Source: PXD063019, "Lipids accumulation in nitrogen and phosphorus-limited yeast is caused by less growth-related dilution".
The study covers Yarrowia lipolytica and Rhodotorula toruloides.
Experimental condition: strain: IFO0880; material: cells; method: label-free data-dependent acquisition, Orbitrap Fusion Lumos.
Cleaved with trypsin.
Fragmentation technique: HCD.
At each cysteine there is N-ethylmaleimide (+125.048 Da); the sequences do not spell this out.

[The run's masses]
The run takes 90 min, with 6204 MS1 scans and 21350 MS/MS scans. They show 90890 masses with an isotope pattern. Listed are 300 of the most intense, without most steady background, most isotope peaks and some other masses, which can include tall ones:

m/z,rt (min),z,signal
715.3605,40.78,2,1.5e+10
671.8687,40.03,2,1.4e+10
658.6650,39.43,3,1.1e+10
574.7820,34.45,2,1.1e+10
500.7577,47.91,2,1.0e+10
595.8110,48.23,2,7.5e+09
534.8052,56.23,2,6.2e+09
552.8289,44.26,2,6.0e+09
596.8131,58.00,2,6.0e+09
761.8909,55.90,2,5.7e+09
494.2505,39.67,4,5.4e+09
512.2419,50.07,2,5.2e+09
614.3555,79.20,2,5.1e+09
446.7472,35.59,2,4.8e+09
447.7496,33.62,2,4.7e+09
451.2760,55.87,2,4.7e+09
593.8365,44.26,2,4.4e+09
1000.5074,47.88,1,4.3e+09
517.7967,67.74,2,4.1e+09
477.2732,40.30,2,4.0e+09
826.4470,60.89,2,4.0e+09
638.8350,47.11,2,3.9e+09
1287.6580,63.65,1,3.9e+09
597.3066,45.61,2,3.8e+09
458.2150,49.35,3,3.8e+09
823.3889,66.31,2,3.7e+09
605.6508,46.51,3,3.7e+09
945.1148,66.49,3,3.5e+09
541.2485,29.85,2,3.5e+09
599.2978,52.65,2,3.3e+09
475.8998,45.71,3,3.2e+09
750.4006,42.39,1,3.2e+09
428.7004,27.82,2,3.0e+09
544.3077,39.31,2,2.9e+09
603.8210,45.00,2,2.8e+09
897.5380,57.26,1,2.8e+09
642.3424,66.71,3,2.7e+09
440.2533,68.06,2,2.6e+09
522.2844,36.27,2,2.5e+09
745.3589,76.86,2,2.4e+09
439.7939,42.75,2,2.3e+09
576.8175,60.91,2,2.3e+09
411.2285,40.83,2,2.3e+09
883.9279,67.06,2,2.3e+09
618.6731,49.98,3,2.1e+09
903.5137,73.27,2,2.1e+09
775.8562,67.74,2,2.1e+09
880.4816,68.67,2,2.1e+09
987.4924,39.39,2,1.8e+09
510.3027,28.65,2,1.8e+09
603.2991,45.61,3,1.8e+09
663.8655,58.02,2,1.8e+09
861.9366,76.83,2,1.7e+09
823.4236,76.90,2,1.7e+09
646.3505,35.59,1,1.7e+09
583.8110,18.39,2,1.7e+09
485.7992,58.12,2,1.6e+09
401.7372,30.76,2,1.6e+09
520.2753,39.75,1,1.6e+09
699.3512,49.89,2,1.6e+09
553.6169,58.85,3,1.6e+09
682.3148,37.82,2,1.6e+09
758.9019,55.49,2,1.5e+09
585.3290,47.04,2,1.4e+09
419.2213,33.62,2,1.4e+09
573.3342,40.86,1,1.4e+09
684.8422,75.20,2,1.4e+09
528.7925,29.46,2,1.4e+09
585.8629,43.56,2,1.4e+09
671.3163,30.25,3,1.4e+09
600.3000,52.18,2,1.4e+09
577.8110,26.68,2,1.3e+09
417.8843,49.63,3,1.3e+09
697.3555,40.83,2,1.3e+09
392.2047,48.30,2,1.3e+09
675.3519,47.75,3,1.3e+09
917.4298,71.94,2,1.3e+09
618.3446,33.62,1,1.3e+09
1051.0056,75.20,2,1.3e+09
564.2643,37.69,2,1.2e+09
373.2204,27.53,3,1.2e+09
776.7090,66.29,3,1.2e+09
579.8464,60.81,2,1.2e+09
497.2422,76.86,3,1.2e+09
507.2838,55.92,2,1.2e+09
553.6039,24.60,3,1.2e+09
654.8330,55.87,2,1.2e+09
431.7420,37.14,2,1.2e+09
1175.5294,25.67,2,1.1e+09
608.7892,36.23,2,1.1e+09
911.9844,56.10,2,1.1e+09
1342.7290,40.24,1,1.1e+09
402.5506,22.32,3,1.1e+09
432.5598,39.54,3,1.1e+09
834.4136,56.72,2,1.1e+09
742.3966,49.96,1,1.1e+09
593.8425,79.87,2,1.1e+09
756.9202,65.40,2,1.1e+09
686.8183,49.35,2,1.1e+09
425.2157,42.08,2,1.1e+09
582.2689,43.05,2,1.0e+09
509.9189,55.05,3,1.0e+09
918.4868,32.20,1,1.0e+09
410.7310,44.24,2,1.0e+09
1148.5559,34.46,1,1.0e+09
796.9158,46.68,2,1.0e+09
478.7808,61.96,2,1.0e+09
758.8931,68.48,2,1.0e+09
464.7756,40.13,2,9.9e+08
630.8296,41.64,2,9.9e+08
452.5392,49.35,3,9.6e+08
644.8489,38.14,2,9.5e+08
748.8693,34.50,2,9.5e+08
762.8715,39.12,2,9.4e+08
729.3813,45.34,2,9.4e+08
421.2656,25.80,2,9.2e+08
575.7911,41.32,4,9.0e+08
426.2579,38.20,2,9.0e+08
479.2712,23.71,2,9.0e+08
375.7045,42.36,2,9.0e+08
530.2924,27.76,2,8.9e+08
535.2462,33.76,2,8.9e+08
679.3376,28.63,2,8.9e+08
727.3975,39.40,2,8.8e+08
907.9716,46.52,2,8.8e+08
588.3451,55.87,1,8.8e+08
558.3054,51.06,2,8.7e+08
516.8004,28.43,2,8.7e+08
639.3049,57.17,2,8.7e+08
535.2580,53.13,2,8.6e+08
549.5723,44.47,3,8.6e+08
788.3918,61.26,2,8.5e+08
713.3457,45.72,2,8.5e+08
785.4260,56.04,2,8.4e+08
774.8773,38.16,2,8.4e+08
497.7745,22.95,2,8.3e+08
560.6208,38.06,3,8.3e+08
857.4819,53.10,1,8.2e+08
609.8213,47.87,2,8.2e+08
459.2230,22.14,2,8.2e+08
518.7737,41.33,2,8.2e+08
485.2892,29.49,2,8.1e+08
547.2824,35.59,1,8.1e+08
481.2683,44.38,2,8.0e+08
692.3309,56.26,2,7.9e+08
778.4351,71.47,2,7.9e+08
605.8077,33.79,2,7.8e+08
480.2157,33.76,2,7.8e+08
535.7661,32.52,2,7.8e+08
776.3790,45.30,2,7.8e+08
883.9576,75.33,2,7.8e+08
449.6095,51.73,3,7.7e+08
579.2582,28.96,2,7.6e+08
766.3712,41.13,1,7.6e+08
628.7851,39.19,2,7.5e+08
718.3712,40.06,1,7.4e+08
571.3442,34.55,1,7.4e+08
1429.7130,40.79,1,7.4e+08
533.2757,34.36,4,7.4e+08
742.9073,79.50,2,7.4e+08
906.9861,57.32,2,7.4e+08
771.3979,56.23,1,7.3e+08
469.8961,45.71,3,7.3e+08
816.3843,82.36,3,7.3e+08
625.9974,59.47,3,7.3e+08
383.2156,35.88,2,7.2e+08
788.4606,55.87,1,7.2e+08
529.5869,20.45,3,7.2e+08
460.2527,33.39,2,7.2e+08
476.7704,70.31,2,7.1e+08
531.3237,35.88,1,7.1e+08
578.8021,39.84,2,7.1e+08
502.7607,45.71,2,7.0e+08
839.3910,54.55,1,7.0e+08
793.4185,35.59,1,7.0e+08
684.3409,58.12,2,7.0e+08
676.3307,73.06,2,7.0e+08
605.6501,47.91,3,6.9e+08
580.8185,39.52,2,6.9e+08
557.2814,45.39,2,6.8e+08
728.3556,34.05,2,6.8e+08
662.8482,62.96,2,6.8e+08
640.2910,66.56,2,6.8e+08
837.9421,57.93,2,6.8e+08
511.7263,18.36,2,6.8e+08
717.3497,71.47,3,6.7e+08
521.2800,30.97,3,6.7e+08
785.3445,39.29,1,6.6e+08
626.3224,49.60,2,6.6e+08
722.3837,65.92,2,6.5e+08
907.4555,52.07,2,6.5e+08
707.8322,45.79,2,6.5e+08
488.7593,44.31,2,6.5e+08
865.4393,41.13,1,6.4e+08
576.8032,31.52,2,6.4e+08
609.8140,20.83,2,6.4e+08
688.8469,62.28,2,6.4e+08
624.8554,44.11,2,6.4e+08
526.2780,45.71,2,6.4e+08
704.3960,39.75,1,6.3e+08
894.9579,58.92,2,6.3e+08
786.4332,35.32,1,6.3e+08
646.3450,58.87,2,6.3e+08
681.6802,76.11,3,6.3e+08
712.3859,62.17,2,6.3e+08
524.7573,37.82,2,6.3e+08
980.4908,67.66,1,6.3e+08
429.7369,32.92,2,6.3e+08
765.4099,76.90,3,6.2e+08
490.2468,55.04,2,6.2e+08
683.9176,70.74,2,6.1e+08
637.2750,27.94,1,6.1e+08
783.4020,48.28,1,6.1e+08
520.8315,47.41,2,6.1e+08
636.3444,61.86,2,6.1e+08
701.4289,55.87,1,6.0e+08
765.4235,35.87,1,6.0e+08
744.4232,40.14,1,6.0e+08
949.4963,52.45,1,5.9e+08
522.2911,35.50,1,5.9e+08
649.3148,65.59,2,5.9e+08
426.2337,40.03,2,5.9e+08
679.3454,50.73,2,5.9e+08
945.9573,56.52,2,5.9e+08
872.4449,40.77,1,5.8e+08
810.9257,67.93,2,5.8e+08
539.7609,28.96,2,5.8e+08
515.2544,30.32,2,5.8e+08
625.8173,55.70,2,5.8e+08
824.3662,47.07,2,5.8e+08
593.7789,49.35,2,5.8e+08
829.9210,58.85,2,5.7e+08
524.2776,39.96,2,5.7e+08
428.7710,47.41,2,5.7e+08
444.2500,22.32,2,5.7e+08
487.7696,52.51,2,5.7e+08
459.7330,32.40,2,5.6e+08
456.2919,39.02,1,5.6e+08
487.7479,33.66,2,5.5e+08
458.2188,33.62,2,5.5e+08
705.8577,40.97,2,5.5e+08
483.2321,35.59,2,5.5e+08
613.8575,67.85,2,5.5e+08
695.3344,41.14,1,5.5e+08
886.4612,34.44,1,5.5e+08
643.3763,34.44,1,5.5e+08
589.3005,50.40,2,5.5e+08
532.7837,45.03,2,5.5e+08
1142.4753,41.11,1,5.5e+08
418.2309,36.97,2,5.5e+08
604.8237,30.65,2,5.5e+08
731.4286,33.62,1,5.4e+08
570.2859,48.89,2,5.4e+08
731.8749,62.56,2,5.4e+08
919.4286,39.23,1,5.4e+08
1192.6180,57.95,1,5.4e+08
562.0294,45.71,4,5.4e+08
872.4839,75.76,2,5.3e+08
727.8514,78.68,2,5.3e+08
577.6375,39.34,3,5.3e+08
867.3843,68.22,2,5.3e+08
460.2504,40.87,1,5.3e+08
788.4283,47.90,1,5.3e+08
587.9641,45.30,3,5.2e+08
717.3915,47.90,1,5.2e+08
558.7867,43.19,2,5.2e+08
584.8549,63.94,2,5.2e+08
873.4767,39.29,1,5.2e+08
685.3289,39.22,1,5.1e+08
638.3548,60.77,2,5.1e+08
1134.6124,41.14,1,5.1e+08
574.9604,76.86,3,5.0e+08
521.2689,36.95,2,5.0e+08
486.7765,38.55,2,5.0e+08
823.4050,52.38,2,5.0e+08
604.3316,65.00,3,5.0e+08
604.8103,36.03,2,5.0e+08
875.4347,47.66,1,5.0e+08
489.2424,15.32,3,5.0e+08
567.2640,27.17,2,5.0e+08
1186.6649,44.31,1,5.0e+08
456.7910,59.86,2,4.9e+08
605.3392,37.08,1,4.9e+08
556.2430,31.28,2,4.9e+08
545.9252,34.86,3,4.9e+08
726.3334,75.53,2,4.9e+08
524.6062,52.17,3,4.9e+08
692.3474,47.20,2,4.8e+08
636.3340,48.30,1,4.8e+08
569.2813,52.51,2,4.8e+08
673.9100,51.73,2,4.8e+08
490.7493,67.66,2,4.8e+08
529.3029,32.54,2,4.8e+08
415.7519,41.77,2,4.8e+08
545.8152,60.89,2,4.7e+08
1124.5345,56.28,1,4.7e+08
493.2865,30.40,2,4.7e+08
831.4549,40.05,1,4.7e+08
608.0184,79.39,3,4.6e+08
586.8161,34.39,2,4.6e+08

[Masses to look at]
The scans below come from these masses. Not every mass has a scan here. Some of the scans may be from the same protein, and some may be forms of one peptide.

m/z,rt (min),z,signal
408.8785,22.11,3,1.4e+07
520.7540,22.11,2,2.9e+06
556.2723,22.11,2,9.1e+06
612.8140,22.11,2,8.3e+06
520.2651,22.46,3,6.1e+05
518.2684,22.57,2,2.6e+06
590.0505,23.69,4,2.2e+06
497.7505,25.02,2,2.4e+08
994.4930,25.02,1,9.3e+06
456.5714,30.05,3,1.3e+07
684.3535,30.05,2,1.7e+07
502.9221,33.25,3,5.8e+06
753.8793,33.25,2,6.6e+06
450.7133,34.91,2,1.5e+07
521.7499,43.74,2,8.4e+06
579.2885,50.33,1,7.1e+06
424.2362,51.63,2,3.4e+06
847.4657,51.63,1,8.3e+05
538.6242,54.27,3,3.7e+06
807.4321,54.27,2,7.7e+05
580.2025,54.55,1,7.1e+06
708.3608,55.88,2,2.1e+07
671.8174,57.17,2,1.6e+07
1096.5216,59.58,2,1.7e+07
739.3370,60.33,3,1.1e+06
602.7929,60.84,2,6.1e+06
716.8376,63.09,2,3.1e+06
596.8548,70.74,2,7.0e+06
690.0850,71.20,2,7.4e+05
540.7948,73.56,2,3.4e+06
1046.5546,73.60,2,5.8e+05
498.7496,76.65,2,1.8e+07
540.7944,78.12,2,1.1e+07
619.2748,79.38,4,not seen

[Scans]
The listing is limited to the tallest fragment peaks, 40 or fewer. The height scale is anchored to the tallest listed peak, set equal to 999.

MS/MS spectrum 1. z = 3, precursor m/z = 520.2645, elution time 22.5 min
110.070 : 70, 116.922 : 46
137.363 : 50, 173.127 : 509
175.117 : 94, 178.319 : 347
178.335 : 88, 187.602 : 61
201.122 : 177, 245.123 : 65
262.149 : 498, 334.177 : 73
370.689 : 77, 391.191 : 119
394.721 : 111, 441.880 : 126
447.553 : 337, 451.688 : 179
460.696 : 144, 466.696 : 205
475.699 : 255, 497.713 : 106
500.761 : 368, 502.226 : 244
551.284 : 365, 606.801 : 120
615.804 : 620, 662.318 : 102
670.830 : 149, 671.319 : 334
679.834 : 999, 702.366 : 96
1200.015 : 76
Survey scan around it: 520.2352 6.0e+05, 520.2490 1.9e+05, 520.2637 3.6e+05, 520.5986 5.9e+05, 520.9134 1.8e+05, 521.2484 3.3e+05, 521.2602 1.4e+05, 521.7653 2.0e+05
Interpreted peaks: 175.117 = y1 +R, 262.149 = y2 +S, 394.721 = y7(2+), 500.761 = y9(2+) +PD, 551.284 = y10(2+) +T, 615.804 = y11(2+) +E, 679.834 = y12(2+) +Q, 201.122 = b2 +SL, 245.123 = y2-NH3, 606.801 = y11-H2O(2+), 670.830 = y12-H2O(2+), 671.319 = y12-NH3(2+), 173.127 = a2
Interpretation: SLQETPDTTRAPSR
Chance of being right: 99%
Other possibilities: -

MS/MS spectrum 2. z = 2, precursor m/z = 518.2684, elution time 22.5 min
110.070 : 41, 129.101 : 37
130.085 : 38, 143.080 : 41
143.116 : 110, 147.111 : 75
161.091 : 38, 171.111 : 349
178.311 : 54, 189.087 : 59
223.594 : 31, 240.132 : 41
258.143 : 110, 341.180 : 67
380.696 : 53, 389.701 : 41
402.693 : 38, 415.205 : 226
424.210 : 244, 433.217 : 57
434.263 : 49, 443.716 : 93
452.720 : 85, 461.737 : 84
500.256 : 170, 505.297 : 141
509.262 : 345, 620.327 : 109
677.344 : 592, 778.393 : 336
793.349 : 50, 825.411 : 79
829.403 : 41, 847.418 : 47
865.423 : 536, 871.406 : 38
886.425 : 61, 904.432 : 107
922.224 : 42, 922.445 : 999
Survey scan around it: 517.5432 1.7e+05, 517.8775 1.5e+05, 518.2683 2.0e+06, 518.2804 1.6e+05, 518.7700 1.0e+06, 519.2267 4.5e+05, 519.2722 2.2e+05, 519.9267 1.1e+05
Interpreted peaks: 147.111 = y1 +K, 434.263 = y4 +SSI, 505.297 = y5 +A, 620.327 = y6 +D, 677.344 = y7 +G, 778.393 = y8 +T, 389.701 = y8(2+), 865.423 = y9 +S, 433.217 = y9(2+), 922.445 = y10 +G, 171.111 = b2 +LG, 258.143 = b3 +S, 129.101 = y1-H2O, 130.085 = y1-NH3, 380.696 = y8-H2O(2+), 847.418 = y9-H2O, 424.210 = y9-H2O(2+), 904.432 = y10-H2O, 452.720 = y10-H2O(2+), 240.132 = b3-H2O, 341.180 = b4-H2O, 871.406 = b10-H2O, 143.116 = a2, 509.262 = precursor-H2O(2+), 161.091 = int. ST-CO, 189.087 = int. ST
Interpretation: LGSTGDASSIK
Chance of being right: 99%
Other possibilities: -

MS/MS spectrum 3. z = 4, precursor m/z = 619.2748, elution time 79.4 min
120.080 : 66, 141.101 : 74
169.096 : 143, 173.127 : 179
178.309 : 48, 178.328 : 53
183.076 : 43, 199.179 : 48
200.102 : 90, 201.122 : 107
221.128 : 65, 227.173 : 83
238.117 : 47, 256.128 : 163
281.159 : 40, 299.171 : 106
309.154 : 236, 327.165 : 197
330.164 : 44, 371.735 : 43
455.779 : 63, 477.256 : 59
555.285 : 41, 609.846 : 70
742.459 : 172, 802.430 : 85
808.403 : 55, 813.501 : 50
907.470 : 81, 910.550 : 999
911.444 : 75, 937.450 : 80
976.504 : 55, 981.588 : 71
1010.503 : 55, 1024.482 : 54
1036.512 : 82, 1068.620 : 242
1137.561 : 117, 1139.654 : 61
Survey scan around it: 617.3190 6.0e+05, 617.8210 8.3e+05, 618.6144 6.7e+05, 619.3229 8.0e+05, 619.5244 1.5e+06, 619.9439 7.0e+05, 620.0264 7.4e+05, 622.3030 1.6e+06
Interpreted peaks: no assignments
Interpretation: none found

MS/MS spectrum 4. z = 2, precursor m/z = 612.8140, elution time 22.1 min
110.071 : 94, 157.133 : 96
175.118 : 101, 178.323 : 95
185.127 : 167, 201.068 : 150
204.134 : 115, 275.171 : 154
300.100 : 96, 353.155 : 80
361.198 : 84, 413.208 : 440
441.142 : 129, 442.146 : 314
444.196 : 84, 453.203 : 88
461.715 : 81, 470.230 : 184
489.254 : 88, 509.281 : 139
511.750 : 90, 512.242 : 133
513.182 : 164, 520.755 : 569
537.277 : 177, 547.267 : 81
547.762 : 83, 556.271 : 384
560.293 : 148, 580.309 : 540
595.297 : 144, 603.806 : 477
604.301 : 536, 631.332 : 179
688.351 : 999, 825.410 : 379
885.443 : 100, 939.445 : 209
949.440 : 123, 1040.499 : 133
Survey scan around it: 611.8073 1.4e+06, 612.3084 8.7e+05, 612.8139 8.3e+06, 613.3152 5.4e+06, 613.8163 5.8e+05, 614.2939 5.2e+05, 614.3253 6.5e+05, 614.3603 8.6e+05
Interpreted peaks: 175.118 = y1 +R, 361.198 = y2 +W, 489.254 = y3 +Q, 560.293 = y4 +A, 631.332 = y5 +A, 688.351 = y6 +G, 825.410 = y7 +H, 413.208 = y7(2+), 939.445 = y8 +N, 470.230 = y8(2+), 1040.499 = y9 +T, 520.755 = y9(2+), 556.271 = y10(2+) +A, 185.127 = b2 +LA, 537.277 = b5 +TNH, 461.715 = y8-NH3(2+), 511.750 = y9-H2O(2+), 512.242 = y9-NH3(2+), 547.267 = y10-H2O(2+), 547.762 = y10-NH3(2+), 157.133 = a2, 509.281 = a5, 603.806 = precursor-H2O(2+), 604.301 = precursor-NH3(2+), 353.155 = int. TNH, 110.071 = Imm-H
Interpretation: LATNHGAAQWR
Chance of being right: 99%
Other possibilities: -

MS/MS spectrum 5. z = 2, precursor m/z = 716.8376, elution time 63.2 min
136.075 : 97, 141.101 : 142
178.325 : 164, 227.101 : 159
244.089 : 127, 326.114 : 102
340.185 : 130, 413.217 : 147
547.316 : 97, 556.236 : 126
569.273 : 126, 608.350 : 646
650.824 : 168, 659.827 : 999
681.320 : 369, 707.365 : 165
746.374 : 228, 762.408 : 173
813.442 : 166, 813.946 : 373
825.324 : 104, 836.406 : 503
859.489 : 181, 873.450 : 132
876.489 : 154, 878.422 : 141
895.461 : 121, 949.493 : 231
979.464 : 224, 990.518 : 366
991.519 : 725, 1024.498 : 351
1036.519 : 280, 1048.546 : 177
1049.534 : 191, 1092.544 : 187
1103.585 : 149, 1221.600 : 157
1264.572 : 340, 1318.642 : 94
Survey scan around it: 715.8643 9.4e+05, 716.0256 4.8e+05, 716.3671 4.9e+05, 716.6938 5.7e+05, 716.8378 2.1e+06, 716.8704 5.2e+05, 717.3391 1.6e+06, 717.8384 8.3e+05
Interpreted peaks: 608.350 = y6, 836.406 = y7 +C, 949.493 = y8 +L, 1036.519 = y9 +S, 1264.572 = y10 +C, 681.320 = y11(2+) +P, 825.324 = b6, 141.101 = a2
Interpretation: APCSLCPPAAPR
Chance of being right: 99%
Other possibilities: -

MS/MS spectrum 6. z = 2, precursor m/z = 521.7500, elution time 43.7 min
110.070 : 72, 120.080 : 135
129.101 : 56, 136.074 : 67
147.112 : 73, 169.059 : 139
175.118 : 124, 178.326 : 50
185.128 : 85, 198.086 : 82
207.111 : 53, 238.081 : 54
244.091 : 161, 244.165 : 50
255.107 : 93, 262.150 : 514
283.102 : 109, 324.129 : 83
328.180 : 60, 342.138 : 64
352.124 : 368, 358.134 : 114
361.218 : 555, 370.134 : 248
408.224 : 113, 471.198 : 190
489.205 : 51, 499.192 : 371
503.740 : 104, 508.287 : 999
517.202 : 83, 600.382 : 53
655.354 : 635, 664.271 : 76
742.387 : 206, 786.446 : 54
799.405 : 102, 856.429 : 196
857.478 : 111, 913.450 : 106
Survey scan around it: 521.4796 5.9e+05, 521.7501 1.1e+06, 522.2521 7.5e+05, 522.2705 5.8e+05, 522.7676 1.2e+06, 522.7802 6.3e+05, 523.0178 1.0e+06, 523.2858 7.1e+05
Interpreted peaks: 175.118 = y1 +R, 262.150 = y2 +S, 361.218 = y3 +V, 508.287 = y4 +F, 655.354 = y5 +F, 328.180 = y5(2+), 742.387 = y6 +S, 799.405 = y7 +G, 856.429 = y8 +G, 913.450 = y9 +G, 244.091 = b3 +EGG, 169.059 = b2-H2O, 283.102 = b4-H2O, 370.134 = b5-H2O, 517.202 = b6-H2O, 664.271 = b7-H2O, 120.080 = Imm-F
Interpretation: EGGGSFFVSR
Chance of being right: 99%
Other possibilities: -

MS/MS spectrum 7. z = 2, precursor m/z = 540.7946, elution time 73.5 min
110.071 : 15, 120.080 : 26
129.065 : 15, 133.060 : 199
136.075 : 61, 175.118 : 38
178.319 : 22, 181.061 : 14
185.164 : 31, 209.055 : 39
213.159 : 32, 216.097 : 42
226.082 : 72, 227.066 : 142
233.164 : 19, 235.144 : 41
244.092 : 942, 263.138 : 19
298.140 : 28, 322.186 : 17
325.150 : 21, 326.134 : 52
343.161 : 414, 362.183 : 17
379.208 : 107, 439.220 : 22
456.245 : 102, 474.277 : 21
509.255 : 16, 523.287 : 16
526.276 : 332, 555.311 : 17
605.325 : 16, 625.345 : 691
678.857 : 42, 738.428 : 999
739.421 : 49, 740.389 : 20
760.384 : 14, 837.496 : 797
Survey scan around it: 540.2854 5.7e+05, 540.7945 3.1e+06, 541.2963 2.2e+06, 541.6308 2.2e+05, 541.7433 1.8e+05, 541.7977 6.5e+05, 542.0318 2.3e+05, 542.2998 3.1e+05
Interpreted peaks: 175.118 = y1 +R, 322.186 = y2 +F, 379.208 = y3 +G, 526.276 = y4 +F, 625.345 = y5 +V, 738.428 = y6 +I, 837.496 = y7 +V, 244.092 = b2 +DQ, 343.161 = b3 +V, 456.245 = b4 +I, 555.311 = b5 +V, 362.183 = y3-NH3, 509.255 = y4-NH3, 226.082 = b2-H2O, 227.066 = b2-NH3, 325.150 = b3-H2O, 326.134 = b3-NH3, 439.220 = b4-NH3, 216.097 = a2, 185.164 = int. VI-CO, 213.159 = int. VI, 120.080 = Imm-F
Interpretation: DQVIVFGFR
Chance of being right: 99%
Other possibilities: -

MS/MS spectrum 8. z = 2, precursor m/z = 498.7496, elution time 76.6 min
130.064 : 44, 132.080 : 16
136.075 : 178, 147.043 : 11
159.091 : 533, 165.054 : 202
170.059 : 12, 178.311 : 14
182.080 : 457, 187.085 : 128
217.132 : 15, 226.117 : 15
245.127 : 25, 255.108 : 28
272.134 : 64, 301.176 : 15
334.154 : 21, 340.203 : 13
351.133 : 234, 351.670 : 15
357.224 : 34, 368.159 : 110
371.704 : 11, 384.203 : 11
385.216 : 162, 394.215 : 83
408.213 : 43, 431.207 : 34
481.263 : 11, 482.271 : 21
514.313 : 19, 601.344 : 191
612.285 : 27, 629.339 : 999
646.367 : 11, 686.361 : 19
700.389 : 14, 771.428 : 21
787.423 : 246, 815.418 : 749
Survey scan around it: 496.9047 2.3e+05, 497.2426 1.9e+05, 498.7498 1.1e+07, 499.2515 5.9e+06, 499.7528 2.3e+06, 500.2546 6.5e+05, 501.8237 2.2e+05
Interpreted peaks: 182.080 = y1 +Y, 368.159 = y2 +W, 612.285 = y4 +PF, 272.134 = b2 +DR, 385.216 = b3 +I, 482.271 = b4 +P, 629.339 = b5 +F, 815.418 = b6 +W, 408.213 = b6(2+), 255.108 = b2-NH3, 357.224 = a3, 601.344 = a5, 787.423 = a6, 217.132 = int. PF-CO, 245.127 = int. PF, 334.154 = int. FW, 431.207 = int. PFW, 514.313 = int. RIPF, 136.075 = Imm-Y, 159.091 = Imm-W
Interpretation: DRIPFWY
Chance of being right: 95%
Other possibilities: -

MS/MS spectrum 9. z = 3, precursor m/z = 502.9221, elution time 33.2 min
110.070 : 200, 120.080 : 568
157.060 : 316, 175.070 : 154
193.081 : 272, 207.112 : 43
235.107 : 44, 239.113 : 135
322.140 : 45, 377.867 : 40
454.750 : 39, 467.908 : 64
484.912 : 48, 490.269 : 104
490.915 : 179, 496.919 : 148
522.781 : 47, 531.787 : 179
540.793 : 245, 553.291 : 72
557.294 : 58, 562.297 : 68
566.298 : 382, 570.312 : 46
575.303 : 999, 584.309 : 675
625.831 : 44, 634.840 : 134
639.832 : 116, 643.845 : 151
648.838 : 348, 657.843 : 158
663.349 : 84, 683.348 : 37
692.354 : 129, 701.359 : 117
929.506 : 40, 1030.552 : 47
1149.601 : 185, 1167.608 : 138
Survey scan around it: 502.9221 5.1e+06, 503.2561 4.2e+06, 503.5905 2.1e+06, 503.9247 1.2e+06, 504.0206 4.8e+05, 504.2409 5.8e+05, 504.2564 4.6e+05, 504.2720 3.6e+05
Interpreted peaks: 193.081 = y2 +SS, 239.113 = b2 +HT, 454.750 = b8(2+), 490.269 = b9(2+) +A, 540.793 = b10(2+) +T, 1167.608 = b11 +S, 584.309 = b11(2+), 657.843 = b12(2+) +F, 701.359 = b13(2+) +S, 175.070 = y2-H2O, 322.140 = y3-H2O, 531.787 = b10-H2O(2+), 1149.601 = b11-H2O, 575.303 = b11-H2O(2+), 648.838 = b12-H2O(2+), 692.354 = b13-H2O(2+), 496.919 = precursor-H2O(3+), 207.112 = int. SF-CO, 235.107 = int. SF, 110.070 = Imm-H, 120.080 = Imm-F
Interpretation: HTTLRPTTATSFSS
Chance of being right: 85%
Other possibilities: HTLTRPTTATSFSS (confidence 10%)

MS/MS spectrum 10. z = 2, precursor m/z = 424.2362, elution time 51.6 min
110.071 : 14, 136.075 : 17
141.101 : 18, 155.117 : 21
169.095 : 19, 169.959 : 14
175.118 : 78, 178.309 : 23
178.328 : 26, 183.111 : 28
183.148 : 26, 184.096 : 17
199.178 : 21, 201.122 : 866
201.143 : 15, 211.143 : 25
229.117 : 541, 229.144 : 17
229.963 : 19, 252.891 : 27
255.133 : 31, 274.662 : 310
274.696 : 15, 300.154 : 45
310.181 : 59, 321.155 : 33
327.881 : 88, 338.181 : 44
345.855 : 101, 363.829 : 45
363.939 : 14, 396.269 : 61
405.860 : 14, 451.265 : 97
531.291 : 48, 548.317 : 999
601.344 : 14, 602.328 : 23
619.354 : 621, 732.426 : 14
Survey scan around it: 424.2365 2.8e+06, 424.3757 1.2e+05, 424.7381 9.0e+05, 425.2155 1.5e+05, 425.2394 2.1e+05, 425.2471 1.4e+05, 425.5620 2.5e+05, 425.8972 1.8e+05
Interpreted peaks: 175.118 = y1 +R, 338.181 = y2 +Y, 451.265 = y3 +L, 548.317 = y4 +P, 274.662 = y4(2+), 619.354 = y5 +A, 310.181 = y5(2+), 732.426 = y6 +L, 229.117 = b2 +DL, 300.154 = b3 +A, 321.155 = y2-NH3, 531.291 = y4-NH3, 602.328 = y5-NH3, 201.122 = a2, 141.101 = int. AP-CO, 169.095 = int. AP, 183.148 = int. PL-CO, 211.143 = int. PL, 136.075 = Imm-Y
Interpretation: DLAPLYR
Chance of being right: 99%
Other possibilities: -

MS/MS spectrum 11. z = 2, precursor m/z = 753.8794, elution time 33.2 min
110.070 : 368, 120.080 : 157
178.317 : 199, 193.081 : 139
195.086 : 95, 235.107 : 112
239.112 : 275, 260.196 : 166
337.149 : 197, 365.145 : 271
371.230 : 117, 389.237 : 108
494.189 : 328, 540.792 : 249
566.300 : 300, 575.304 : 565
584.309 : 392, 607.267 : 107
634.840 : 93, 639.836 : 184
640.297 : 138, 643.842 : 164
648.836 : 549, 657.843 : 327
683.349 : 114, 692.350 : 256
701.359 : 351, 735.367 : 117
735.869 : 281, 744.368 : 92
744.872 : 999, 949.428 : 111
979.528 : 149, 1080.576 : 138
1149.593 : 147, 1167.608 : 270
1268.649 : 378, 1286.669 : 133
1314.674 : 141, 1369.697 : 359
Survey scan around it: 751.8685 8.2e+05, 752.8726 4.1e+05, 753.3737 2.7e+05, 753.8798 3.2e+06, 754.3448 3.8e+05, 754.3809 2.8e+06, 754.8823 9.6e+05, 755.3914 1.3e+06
Same neutral mass as scan 9, at another charge and at about the same time. The peaks in common include scan 9's b2, b10(2+), b11, b11(2+), b12(2+), b13(2+) and y2.
Interpreted peaks: 193.081 = y2 +SS, 1268.649 = y12, 1369.697 = y13 +T, 239.112 = b2 +HT, 979.528 = b9, 1080.576 = b10 +T, 540.792 = b10(2+), 1167.608 = b11 +S, 584.309 = b11(2+), 1314.674 = b12 +F, 657.843 = b12(2+), 701.359 = b13(2+) +S, 1149.593 = b11-H2O, 575.304 = b11-H2O(2+), 648.836 = b12-H2O(2+), 692.350 = b13-H2O(2+), 744.872 = precursor-H2O(2+), 235.107 = int. SF, 110.070 = Imm-H, 120.080 = Imm-F
Interpretation: HTTLRPTTATSFSS
Chance of being right: 85%
Other possibilities: HTLTRPTTATSFSS (confidence 15%)

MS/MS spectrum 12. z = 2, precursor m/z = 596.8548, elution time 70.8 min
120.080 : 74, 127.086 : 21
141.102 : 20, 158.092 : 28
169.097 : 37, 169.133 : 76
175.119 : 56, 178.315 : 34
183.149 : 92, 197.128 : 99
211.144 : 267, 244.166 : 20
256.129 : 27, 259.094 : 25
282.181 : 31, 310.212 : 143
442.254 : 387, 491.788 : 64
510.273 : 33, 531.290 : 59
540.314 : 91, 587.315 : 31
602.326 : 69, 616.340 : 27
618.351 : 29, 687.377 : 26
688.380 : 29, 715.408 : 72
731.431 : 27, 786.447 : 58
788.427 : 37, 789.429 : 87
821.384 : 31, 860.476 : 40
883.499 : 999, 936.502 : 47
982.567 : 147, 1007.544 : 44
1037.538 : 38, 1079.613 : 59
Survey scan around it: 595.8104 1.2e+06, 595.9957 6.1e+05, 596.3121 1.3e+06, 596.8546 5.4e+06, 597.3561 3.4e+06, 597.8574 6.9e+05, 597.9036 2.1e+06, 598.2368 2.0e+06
Interpreted peaks: 175.119 = y1 +R, 531.290 = y5, 602.326 = y6 +A, 715.408 = y7 +L, 786.447 = y8 +A, 883.499 = y9 +P, 442.254 = y9(2+), 982.567 = y10 +V, 491.788 = y10(2+), 1079.613 = y11 +P, 540.314 = y11(2+), 211.144 = b2 +IP, 310.212 = b3 +V, 158.092 = y1-NH3, 183.149 = a2, 141.102 = int. PA-CO, 169.097 = int. PA, 169.133 = int. PV-CO, 197.128 = int. PV, 282.181 = int. PAL
Interpretation: IPVPALAGALDR
Chance of being right: 99%
Other possibilities: -
Probable second peptide in the scan: GPTFTADAVVGR (2+), giving 256.129 = b3, 616.340 = y6, 687.377 = y7, 788.427 = y8

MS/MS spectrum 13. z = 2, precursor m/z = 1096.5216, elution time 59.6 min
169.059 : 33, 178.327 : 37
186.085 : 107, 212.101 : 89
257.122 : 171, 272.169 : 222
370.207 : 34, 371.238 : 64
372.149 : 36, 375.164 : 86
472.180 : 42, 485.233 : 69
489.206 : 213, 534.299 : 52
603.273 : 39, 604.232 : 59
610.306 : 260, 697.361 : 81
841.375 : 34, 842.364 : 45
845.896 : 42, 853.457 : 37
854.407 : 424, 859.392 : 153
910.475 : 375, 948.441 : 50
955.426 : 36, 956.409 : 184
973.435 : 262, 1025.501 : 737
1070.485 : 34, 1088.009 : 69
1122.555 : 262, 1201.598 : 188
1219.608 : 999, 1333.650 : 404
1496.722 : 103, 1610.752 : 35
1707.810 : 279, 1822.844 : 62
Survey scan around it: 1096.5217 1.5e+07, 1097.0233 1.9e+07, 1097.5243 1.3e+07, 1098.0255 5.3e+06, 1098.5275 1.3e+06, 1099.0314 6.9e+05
Interpreted peaks: 272.169 = y2 +PR, 371.238 = y3 +V, 534.299 = y4 +Y, 697.361 = y5 +Y, 853.457 = y7 +GV, 910.475 = y8 +G, 1025.501 = y9 +D, 1122.555 = y10 +P, 1219.608 = y11 +P, 610.306 = y11(2+), 1333.650 = y12 +N, 1496.722 = y13 +Y, 1610.752 = y14 +N, 1707.810 = y15 +P, 854.407 = y15(2+), 1822.844 = y16 +D, 186.085 = b2 +GQ, 257.122 = b3 +A, 370.207 = b4 +L, 485.233 = b5 +D, 859.392 = b8 +PNY, 973.435 = b9 +N, 1070.485 = b10 +P, 1201.598 = y11-H2O, 845.896 = y15-NH3(2+), 169.059 = b2-NH3, 841.375 = b8-H2O, 842.364 = b8-NH3, 955.426 = b9-H2O, 956.409 = b9-NH3, 1088.009 = precursor-NH3(2+), 212.101 = int. PN, 375.164 = int. PNY, 489.206 = int. PNYN
Interpretation: GQALDPNYNPPDGGVYYVPR
Chance of being right: 99%
Other possibilities: -

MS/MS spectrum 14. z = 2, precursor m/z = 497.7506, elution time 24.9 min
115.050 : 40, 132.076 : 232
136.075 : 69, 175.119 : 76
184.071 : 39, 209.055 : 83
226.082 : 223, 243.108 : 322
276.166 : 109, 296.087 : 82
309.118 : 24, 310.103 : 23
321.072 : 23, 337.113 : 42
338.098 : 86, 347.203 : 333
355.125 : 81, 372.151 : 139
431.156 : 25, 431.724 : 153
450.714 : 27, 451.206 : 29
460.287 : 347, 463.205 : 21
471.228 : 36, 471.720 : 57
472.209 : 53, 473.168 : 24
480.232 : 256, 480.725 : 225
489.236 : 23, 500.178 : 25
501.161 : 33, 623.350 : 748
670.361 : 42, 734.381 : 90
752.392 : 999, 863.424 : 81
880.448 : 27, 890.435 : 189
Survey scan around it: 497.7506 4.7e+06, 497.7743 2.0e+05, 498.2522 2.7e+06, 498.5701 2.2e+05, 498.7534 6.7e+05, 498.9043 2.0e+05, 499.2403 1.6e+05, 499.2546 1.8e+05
Interpreted peaks: 175.119 = y1 +R, 276.166 = y2 +T, 347.203 = y3 +A, 460.287 = y4 +L, 623.350 = y5 +Y, 752.392 = y6 +E, 880.448 = y7 +Q, 243.108 = b2 +NQ, 372.151 = b3 +E, 734.381 = y6-H2O, 863.424 = y7-NH3, 431.724 = y7-H2O(2+), 226.082 = b2-NH3, 355.125 = b3-NH3, 489.236 = precursor-NH3(2+), 136.075 = Imm-Y
Interpretation: NQEYLATR
Chance of being right: 99%
Other possibilities: -

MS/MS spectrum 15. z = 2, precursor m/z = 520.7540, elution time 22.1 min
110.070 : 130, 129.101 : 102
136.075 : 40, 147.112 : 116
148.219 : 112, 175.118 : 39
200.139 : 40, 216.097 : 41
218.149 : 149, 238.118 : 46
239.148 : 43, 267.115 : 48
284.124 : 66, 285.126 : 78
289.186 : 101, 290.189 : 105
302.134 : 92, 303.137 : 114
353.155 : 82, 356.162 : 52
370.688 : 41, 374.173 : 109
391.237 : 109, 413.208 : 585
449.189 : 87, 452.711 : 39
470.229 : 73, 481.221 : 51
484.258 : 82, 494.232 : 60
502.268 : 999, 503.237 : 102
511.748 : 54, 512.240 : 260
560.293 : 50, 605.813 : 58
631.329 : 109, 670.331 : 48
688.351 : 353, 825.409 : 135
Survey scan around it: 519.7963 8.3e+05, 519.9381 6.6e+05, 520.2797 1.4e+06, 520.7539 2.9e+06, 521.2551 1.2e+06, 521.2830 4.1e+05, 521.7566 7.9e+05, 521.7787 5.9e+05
Compared with scan 4, the neutral mass is about 184.12 Da lighter. The two peak together, so the shorter may have broken off the longer in the ion source. Recurring here: that scan's y1, y4, y5, y6, y7, y7(2+) and y8(2+). Moved by the same mass: that scan's b5 to 353.155 (b3 here).
Interpreted peaks: 175.118 = y1 +R, 560.293 = y4 +AQW, 631.329 = y5 +A, 688.351 = y6 +G, 825.409 = y7 +H, 413.208 = y7(2+), 470.229 = y8(2+) +N, 216.097 = b2 +TN, 353.155 = b3 +H, 511.748 = precursor-H2O(2+), 512.240 = precursor-NH3(2+), 110.070 = Imm-H
Interpretation: TNHGAAQWR
Chance of being right: 99%
Other possibilities: -

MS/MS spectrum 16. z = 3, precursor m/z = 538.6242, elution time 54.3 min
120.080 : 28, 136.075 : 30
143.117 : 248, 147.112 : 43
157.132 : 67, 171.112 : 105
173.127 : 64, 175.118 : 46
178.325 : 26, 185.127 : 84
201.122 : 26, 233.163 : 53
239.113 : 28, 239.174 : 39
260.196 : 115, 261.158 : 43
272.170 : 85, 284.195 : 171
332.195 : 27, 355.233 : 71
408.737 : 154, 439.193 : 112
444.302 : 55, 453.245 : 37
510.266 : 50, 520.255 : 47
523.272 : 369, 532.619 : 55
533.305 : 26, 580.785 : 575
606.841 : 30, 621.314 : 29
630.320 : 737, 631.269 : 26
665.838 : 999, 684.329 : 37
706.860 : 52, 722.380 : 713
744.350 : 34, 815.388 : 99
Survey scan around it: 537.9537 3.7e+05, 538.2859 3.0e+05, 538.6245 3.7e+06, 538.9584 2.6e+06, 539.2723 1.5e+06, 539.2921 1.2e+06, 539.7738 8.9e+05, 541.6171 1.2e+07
Interpreted peaks: 175.118 = y1 +R, 444.302 = y3 +LR, 408.737 = y7(2+), 523.272 = y10(2+) +GGD, 580.785 = y11(2+) +D, 630.320 = y12(2+) +V, 665.838 = y13(2+) +A, 722.380 = y14(2+) +L, 171.112 = b2 +GI, 284.195 = b3 +L, 355.233 = b4 +A, 621.314 = y12-H2O(2+), 143.117 = a2, 532.619 = precursor-H2O(3+), 157.132 = int. LA-CO, 173.127 = int. VT-CO, 185.127 = int. LA, 201.122 = int. VT
Interpretation: GILAVDGGDGVTDLRR
Chance of being right: 99%
Other possibilities: -

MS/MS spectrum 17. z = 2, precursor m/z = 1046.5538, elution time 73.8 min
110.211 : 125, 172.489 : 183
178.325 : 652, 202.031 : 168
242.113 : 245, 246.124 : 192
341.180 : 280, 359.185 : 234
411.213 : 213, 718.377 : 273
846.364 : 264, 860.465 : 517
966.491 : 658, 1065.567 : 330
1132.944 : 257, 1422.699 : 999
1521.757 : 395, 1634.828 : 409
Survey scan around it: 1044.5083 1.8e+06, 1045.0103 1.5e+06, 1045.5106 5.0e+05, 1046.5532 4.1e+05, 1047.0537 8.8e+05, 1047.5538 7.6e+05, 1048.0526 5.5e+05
Interpreted peaks: 718.377 = y6, 966.491 = y8 +FT, 1065.567 = y9 +V, 1422.699 = y12 +NNE, 1521.757 = y13 +V, 1634.828 = y14 +L, 359.185 = b4, 242.113 = b3-H2O, 341.180 = b4-H2O
Interpretation: TASVVLVNNEVFTSTLNQR
Chance of being right: 90%
Other possibilities: -

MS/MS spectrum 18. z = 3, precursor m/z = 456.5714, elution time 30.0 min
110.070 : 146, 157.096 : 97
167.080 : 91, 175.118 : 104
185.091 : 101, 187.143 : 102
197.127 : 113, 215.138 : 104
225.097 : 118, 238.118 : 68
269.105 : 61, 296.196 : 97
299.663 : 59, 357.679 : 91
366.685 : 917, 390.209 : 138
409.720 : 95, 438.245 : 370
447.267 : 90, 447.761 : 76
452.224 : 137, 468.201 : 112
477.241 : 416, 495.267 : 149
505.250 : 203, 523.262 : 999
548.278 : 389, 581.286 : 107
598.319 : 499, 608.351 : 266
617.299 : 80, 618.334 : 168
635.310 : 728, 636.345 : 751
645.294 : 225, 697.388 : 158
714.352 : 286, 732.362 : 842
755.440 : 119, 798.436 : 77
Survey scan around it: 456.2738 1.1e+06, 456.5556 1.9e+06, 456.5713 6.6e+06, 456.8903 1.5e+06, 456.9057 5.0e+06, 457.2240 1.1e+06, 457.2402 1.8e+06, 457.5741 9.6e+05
Interpreted peaks: 175.118 = y1 +R, 390.209 = y4 +GSA, 477.241 = y5 +S, 548.278 = y6 +A, 635.310 = y7 +S, 732.362 = y8 +P, 366.685 = y8(2+), 225.097 = b2 +HS, 452.224 = b5 +LGG, 523.262 = b6 +A, 636.345 = b7 +L, 617.299 = y7-H2O, 714.352 = y8-H2O, 357.679 = y8-H2O(2+), 505.250 = b6-H2O, 618.334 = b7-H2O, 495.267 = a6, 608.351 = a7, 157.096 = int. PS-CO, 167.080 = int. PS-H2O, 185.091 = int. PS, 110.070 = Imm-H
Interpretation: HSLGGALPSASGSAR
Chance of being right: 99%
Other possibilities: -

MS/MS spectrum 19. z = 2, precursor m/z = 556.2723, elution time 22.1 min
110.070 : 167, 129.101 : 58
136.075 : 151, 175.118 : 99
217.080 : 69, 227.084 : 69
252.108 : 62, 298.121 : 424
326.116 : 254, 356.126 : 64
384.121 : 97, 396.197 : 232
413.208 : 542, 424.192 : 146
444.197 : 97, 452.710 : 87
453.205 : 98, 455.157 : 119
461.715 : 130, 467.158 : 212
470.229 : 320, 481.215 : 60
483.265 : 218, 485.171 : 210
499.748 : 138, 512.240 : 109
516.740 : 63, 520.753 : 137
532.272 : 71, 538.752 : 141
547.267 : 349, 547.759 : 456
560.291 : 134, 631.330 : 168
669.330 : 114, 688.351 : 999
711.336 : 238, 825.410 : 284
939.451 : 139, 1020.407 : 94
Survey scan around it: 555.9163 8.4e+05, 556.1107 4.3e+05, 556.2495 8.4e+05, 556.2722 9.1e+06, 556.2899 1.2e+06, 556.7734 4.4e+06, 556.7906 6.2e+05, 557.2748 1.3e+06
Relative to scan 15, this peptide measures about 71.04 Da heavier. The two peak together, so the shorter may have broken off the longer in the ion source. Shared peaks include scan 15's y1, y4, y5, y6, y7, y7(2+) and y8(2+). Shifted by that mass: that scan's b3 to 424.192 (b4 here).
Interpreted peaks: 175.118 = y1 +R, 560.291 = y4 +AQW, 631.330 = y5 +A, 688.351 = y6 +G, 825.410 = y7 +H, 413.208 = y7(2+), 939.451 = y8 +N, 470.229 = y8(2+), 520.753 = y9(2+) +T, 424.192 = b4, 481.215 = b5 +G, 461.715 = y8-NH3(2+), 512.240 = y9-NH3(2+), 396.197 = a4, 547.267 = precursor-H2O(2+), 547.759 = precursor-NH3(2+), 252.108 = int. NH, 110.070 = Imm-H
Interpretation: ATNHGAAQWR
Chance of being right: 99%
Other possibilities: -

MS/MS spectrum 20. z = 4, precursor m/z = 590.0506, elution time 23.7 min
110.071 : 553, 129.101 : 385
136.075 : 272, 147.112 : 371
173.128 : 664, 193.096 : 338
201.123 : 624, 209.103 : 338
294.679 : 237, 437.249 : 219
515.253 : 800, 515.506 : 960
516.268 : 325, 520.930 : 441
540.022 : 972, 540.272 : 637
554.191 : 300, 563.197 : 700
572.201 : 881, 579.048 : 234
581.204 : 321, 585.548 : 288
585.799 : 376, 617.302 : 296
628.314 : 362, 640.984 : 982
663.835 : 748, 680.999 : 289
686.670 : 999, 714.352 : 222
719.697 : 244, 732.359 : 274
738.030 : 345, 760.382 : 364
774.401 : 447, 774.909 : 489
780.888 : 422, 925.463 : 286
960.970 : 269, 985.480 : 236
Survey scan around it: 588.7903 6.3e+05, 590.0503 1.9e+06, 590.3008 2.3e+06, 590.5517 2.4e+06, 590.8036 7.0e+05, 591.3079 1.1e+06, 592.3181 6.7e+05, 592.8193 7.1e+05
Interpreted peaks: 147.112 = y1 +K, 628.314 = y12(2+), 663.835 = y13(2+) +A, 732.359 = y14(2+) +H, 780.888 = y15(2+) +P, 520.930 = y15(3+), 925.463 = y18(2+) +TST, 617.302 = y18(3+), 960.970 = y19(2+) +A, 640.984 = y19(3+), 686.670 = y20(3+) +H, 515.253 = y20(4+), 719.697 = y21(3+) +V, 540.022 = y21(4+), 201.123 = b2 +SL, 437.249 = b4 +VH, 516.268 = b10(2+), 129.101 = y1-H2O, 173.128 = a2, 585.548 = precursor-H2O(4+), 585.799 = precursor-NH3(4+), 209.103 = int. HA, 110.071 = Imm-H, 136.075 = Imm-Y, 515.506 = y20(4+) isotope, 540.272 = y21(4+) isotope
Interpretation: SLVHATSTPHASSSTARPSTYAK
Chance of being right: 90%
Other possibilities: -

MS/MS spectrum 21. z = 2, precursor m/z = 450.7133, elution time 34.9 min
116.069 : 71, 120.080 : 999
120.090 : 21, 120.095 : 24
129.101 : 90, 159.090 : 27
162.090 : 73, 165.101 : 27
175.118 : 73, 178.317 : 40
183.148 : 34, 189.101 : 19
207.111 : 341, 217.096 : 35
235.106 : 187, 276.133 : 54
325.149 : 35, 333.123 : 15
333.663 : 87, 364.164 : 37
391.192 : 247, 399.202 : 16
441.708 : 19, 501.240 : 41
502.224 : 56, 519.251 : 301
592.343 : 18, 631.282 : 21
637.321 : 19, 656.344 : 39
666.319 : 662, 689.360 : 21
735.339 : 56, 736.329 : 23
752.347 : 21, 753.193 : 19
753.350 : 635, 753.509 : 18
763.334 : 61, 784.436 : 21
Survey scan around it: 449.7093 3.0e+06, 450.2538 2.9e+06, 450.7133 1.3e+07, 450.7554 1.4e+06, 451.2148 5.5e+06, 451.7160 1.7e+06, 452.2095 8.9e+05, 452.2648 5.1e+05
Interpreted peaks: 175.118 = y1 +R, 391.192 = y3 +SE, 519.251 = y4 +Q, 666.319 = y5 +F, 333.663 = y5(2+), 753.350 = y6 +S, 235.106 = b2 +FS, 501.240 = y4-H2O, 502.224 = y4-NH3, 325.149 = y5-NH3(2+), 735.339 = y6-H2O, 736.329 = y6-NH3, 217.096 = b2-H2O, 364.164 = b3-H2O, 207.111 = a2, 441.708 = precursor-H2O(2+), 276.133 = int. FQ, 120.080 = Imm-F
Interpretation: FSFQSER
Chance of being right: 95%
Other possibilities: -

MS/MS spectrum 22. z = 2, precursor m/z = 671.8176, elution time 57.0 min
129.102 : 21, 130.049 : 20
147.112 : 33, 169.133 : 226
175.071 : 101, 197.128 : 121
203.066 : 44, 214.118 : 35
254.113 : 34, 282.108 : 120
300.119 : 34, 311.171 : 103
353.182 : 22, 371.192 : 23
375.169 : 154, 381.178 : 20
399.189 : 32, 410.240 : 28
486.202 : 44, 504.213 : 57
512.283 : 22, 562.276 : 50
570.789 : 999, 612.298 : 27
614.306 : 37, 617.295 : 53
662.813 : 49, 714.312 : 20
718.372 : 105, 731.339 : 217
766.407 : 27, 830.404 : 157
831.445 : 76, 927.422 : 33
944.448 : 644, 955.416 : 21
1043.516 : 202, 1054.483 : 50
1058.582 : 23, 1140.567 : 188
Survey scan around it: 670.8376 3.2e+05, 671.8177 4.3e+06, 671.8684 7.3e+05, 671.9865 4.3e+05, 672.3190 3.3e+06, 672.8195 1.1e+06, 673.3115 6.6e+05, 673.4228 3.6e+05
Interpreted peaks: 147.112 = y1 +K, 375.169 = y2 +C, 504.213 = y3 +E, 617.295 = y4 +L, 731.339 = y5 +N, 830.404 = y6 +V, 944.448 = y7 +N, 1043.516 = y8 +V, 1140.567 = y9 +P, 570.789 = y9(2+), 614.306 = y10(2+) +S, 203.066 = b2 +DS, 300.119 = b3 +P, 399.189 = b4 +V, 612.298 = b6 +NV, 129.102 = y1-H2O, 486.202 = y3-H2O, 714.312 = y5-NH3, 927.422 = y7-NH3, 562.276 = y9-NH3(2+), 282.108 = b3-H2O, 381.178 = b4-H2O, 175.071 = a2, 371.192 = a4, 662.813 = precursor-H2O(2+), 169.133 = int. PV-CO, 197.128 = int. PV, 214.118 = int. VN, 311.171 = int. PVN, 410.240 = int. PVNV
Interpretation: DSPVNVNLECK
Chance of being right: 99%
Other possibilities: -

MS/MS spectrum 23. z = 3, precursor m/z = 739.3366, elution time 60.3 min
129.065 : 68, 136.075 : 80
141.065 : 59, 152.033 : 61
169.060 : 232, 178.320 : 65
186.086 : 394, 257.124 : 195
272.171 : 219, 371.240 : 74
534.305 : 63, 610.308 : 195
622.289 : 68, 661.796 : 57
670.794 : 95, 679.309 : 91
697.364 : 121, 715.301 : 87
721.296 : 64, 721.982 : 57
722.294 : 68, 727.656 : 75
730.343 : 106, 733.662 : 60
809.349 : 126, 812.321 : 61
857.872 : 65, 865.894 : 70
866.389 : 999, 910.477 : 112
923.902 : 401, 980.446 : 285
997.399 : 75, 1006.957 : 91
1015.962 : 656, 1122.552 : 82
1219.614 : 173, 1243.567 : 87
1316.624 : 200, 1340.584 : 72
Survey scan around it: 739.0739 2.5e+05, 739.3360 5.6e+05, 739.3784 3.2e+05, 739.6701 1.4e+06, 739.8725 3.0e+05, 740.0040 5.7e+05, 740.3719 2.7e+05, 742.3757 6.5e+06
Interpreted peaks: no assignments
Interpretation: none found

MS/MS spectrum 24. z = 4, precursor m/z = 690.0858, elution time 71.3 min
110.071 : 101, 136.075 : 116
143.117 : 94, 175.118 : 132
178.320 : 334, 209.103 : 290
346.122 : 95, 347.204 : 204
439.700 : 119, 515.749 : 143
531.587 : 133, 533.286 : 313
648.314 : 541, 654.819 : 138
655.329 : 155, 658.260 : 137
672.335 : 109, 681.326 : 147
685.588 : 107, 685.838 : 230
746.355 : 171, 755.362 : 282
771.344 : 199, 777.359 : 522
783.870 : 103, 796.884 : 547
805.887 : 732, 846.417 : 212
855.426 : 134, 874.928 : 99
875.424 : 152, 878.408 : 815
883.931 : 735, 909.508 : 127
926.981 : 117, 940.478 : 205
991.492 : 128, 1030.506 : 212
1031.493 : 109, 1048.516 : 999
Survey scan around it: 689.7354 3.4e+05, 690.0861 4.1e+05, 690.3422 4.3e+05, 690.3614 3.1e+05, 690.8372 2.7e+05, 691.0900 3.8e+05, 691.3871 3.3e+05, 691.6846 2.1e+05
Interpreted peaks: 175.118 = y1 +R, 347.204 = y3 +TA, 533.286 = y4 +W, 648.314 = y5 +D, 777.359 = y6 +E, 878.408 = y7 +T, 439.700 = y7(2+), 991.492 = y8 +L, 1048.516 = y9 +G, 209.103 = b2 +AH, 658.260 = b6, 771.344 = b7 +I, 654.819 = b12(2+), 755.362 = b14(2+) +SN, 805.887 = b15(2+) +T, 855.426 = b16(2+) +V, 883.931 = b17(2+) +G, 940.478 = b18(2+) +L, 1030.506 = y9-H2O, 1031.493 = y9-NH3, 515.749 = y9-H2O(2+), 746.355 = b14-H2O(2+), 796.884 = b15-H2O(2+), 846.417 = b16-H2O(2+), 874.928 = b17-H2O(2+), 875.424 = b17-NH3(2+), 685.588 = precursor-H2O(4+), 685.838 = precursor-NH3(4+), 110.071 = Imm-H, 136.075 = Imm-Y
Interpretation: AHN[+0.9840]GYNIVSTHISNTVGLTEDWTAR
Chance of being right: 75%
Other possibilities: AHNGYN[+0.9840]IVSTHISNTVGLTEDWTAR (confidence 20%)

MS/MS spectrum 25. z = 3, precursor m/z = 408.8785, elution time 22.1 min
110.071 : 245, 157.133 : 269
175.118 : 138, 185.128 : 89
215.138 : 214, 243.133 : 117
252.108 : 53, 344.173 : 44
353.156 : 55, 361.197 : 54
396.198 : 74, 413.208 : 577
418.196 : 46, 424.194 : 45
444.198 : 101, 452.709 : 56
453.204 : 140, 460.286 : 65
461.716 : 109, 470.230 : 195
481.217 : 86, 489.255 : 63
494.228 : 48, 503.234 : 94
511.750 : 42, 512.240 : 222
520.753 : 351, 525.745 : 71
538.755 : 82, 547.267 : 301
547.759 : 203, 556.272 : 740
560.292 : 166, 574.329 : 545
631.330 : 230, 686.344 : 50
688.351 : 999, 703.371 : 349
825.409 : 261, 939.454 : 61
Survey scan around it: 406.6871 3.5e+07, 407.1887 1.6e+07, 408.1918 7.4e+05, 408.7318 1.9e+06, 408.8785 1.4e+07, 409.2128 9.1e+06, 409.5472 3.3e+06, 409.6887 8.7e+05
The same neutral mass as scan 4, at another charge and at about the same time. The peaks in common include that scan's y5, y6, y7, y7(2+), y8, y8(2+), y9(2+) and y10(2+).
Interpreted peaks: 175.118 = y1 +R, 361.197 = y2 +W, 489.255 = y3 +Q, 560.292 = y4 +A, 631.330 = y5 +A, 688.351 = y6 +G, 825.409 = y7 +H, 413.208 = y7(2+), 939.454 = y8 +N, 470.230 = y8(2+), 520.753 = y9(2+) +T, 556.272 = y10(2+) +A, 185.128 = b2 +LA, 344.173 = y2-NH3, 461.716 = y8-NH3(2+), 511.750 = y9-H2O(2+), 512.240 = y9-NH3(2+), 547.267 = y10-H2O(2+), 547.759 = y10-NH3(2+), 157.133 = a2, 252.108 = int. NH, 353.156 = int. TNH, 424.194 = int. ATNH, 110.071 = Imm-H
Interpretation: LATNHGAAQWR
Chance of being right: 99%
Other possibilities: -

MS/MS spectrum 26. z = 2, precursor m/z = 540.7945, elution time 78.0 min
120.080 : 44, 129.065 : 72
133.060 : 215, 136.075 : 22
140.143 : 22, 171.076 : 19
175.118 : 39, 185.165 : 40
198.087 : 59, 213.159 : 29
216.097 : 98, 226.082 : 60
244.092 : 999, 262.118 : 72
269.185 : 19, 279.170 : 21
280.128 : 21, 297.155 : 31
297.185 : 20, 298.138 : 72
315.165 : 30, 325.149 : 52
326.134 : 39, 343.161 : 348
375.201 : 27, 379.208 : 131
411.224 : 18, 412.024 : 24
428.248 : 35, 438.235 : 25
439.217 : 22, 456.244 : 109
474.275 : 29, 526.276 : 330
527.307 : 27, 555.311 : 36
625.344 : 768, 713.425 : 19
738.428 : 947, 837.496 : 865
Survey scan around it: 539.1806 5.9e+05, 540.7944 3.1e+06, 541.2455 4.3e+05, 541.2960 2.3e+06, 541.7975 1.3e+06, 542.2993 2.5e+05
The same precursor as scan 7, but 5 min later. Shared peaks include that scan's b4, b5, y1, y3, y4, y5, y6 and y7.
Interpreted peaks: 175.118 = y1 +R, 379.208 = y3 +GF, 526.276 = y4 +F, 625.344 = y5 +V, 738.428 = y6 +I, 837.496 = y7 +V, 244.092 = b2 +DQ, 343.161 = b3 +V, 456.244 = b4 +I, 555.311 = b5 +V, 226.082 = b2-H2O, 325.149 = b3-H2O, 326.134 = b3-NH3, 438.235 = b4-H2O, 439.217 = b4-NH3, 216.097 = a2, 315.165 = a3, 428.248 = a4, 185.165 = int. VI-CO, 213.159 = int. VI, 120.080 = Imm-F
Interpretation: DQVIVFGFR
Chance of being right: 99%
Other possibilities: -

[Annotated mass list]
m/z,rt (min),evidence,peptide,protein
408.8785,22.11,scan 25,LATNHGAAQWR,DNA-directed RNA polymerase subunit (A0A0K3CE40)
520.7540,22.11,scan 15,TNHGAAQWR,DNA-directed RNA polymerase subunit (A0A0K3CE40)
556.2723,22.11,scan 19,ATNHGAAQWR,DNA-directed RNA polymerase subunit (A0A0K3CE40)
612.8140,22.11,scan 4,LATNHGAAQWR,DNA-directed RNA polymerase subunit (A0A0K3CE40)
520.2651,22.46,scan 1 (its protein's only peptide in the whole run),SLQETPDTTRAPSR,"BY PROTMAP: gi|472584498|gb|EMS22092.1| MFS transporter, siderophore-iron:H+ symporter [Rhodosporidium toruloides NP11] gi|647395161|emb|CDR36381.1| RHTO0S02e01376g1_1 [Rhodosporidium toruloides] (A0A0K3CP58) (rests on one peptide)"
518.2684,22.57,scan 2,LGSTGDASSIK,RHTO0S16e00870g1_1 (A0A061BJK8)
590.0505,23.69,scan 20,SLVHATSTPHASSSTARPSTYAK,Uncharacterized protein (A0A0K3CJH1)
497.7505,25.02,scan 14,NQEYLATR,DNA-directed RNA polymerase subunit (A0A0K3CE40)
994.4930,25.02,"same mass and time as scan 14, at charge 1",NQEYLATR,DNA-directed RNA polymerase subunit (A0A0K3CE40)
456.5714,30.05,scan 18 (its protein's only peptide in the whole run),HSLGGALPSASGSAR,Man1-Src1p-C-terminal domain-domain containing protein (A0A0K3CDL7) (rests on one peptide)
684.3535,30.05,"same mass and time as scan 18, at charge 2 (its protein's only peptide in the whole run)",HSLGGALPSASGSAR,Man1-Src1p-C-terminal domain-domain containing protein (A0A0K3CDL7) (rests on one peptide)
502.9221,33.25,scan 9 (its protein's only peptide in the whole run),HTTLRPTTATSFSS,RHTO0S11e03774g1_1 (A0A061B8N6) (rests on one peptide)
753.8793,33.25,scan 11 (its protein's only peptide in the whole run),HTTLRPTTATSFSS,RHTO0S11e03774g1_1 (A0A061B8N6) (rests on one peptide)
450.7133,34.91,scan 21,FSFQSER,RHTO0S16e00870g1_1 (A0A061BJK8)
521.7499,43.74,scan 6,EGGGSFFVSR,"Histone-lysine N-methyltransferase, H3 lysine-79 specific (A0A0K3CBZ1)"
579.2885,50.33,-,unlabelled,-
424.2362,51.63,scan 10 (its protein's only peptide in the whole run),DLAPLYR,"TBC domain protein, Rab GTPase activator (A0A511KQ98) (rests on one peptide)"
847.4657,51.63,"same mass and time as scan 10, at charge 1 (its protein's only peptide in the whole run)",DLAPLYR,"TBC domain protein, Rab GTPase activator (A0A511KQ98) (rests on one peptide)"
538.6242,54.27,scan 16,GILAVDGGDGVTDLRR,HECT-like Ubiquitin-conjugating enzyme (E2)-binding-domain containing protein (A0A2S9ZWU9)
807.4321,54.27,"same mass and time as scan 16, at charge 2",GILAVDGGDGVTDLRR,HECT-like Ubiquitin-conjugating enzyme (E2)-binding-domain containing protein (A0A2S9ZWU9)
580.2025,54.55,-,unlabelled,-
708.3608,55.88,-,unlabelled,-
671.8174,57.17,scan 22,DSPVNVNLECK,DNA-directed RNA polymerase subunit (A0A0K3CE40)
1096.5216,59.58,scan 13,GQALDPNYNPPDGGVYYVPR,DNA-directed RNA polymerase subunit (A0A0K3CE40)
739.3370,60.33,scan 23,unlabelled,-
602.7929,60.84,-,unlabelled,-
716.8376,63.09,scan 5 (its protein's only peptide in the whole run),APCSLCPPAAPR,BY PROTMAP: gi|472582354|gb|EMS20046.1| cytoplasmic tRNA 2-thiolation protein 1 [Rhodosporidium toruloides NP11] gi|647400259|emb|CDR45560.1| RHTO0S11e01992g1_1 [Rhodosporidium toruloides] (A0A0K3C7R6) (rests on one peptide)
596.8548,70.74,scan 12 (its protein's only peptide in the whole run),IPVPALAGALDR,Putative membrane protein (A0A0K3CHD0) (rests on one peptide)
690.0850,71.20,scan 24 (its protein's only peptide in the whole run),AHN[+0.9840]GYNIVSTHISNTVGLTEDWTAR (site uncertain),FAD-binding domain-containing protein (A0A2T0A0D9) (rests on one peptide)
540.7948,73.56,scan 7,DQVIVFGFR,RHTO0S01e07228g1_1 (A0A061AKE7)
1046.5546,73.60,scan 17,TASVVLVNNEVFTSTLNQR,"Histone-lysine N-methyltransferase, H3 lysine-79 specific (A0A0K3CBZ1)"
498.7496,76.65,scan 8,DRIPFWY,DNA-directed RNA polymerase subunit (A0A0K3CE40)
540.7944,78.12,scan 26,DQVIVFGFR,RHTO0S01e07228g1_1 (A0A061AKE7)
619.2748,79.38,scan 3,unlabelled,-

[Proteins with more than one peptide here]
- Scans 2 and 21: 2 peptides of RHTO0S16e00870g1_1 (RHTO0S_16e00870g, A0A061BJK8). These scans cover residues 501-507 and 680-690 of its 843 residues.
- Scans 4, 8, 13, 14, 15, 19, 22 and 25: 7 peptides of DNA-directed RNA polymerase subunit (FGENESH: predicted gene_5.196, A0A0K3CE40). These scans cover residues 46-52, 104-123, 138-145, 171-181 and 959-969 of its 1804 residues.
- Scans 6 and 17: 2 peptides of Histone-lysine N-methyltransferase, H3 lysine-79 specific (FGENESH: predicted gene_6.47, A0A0K3CBZ1). These scans cover residues 603-621 and 677-686 of its 732 residues.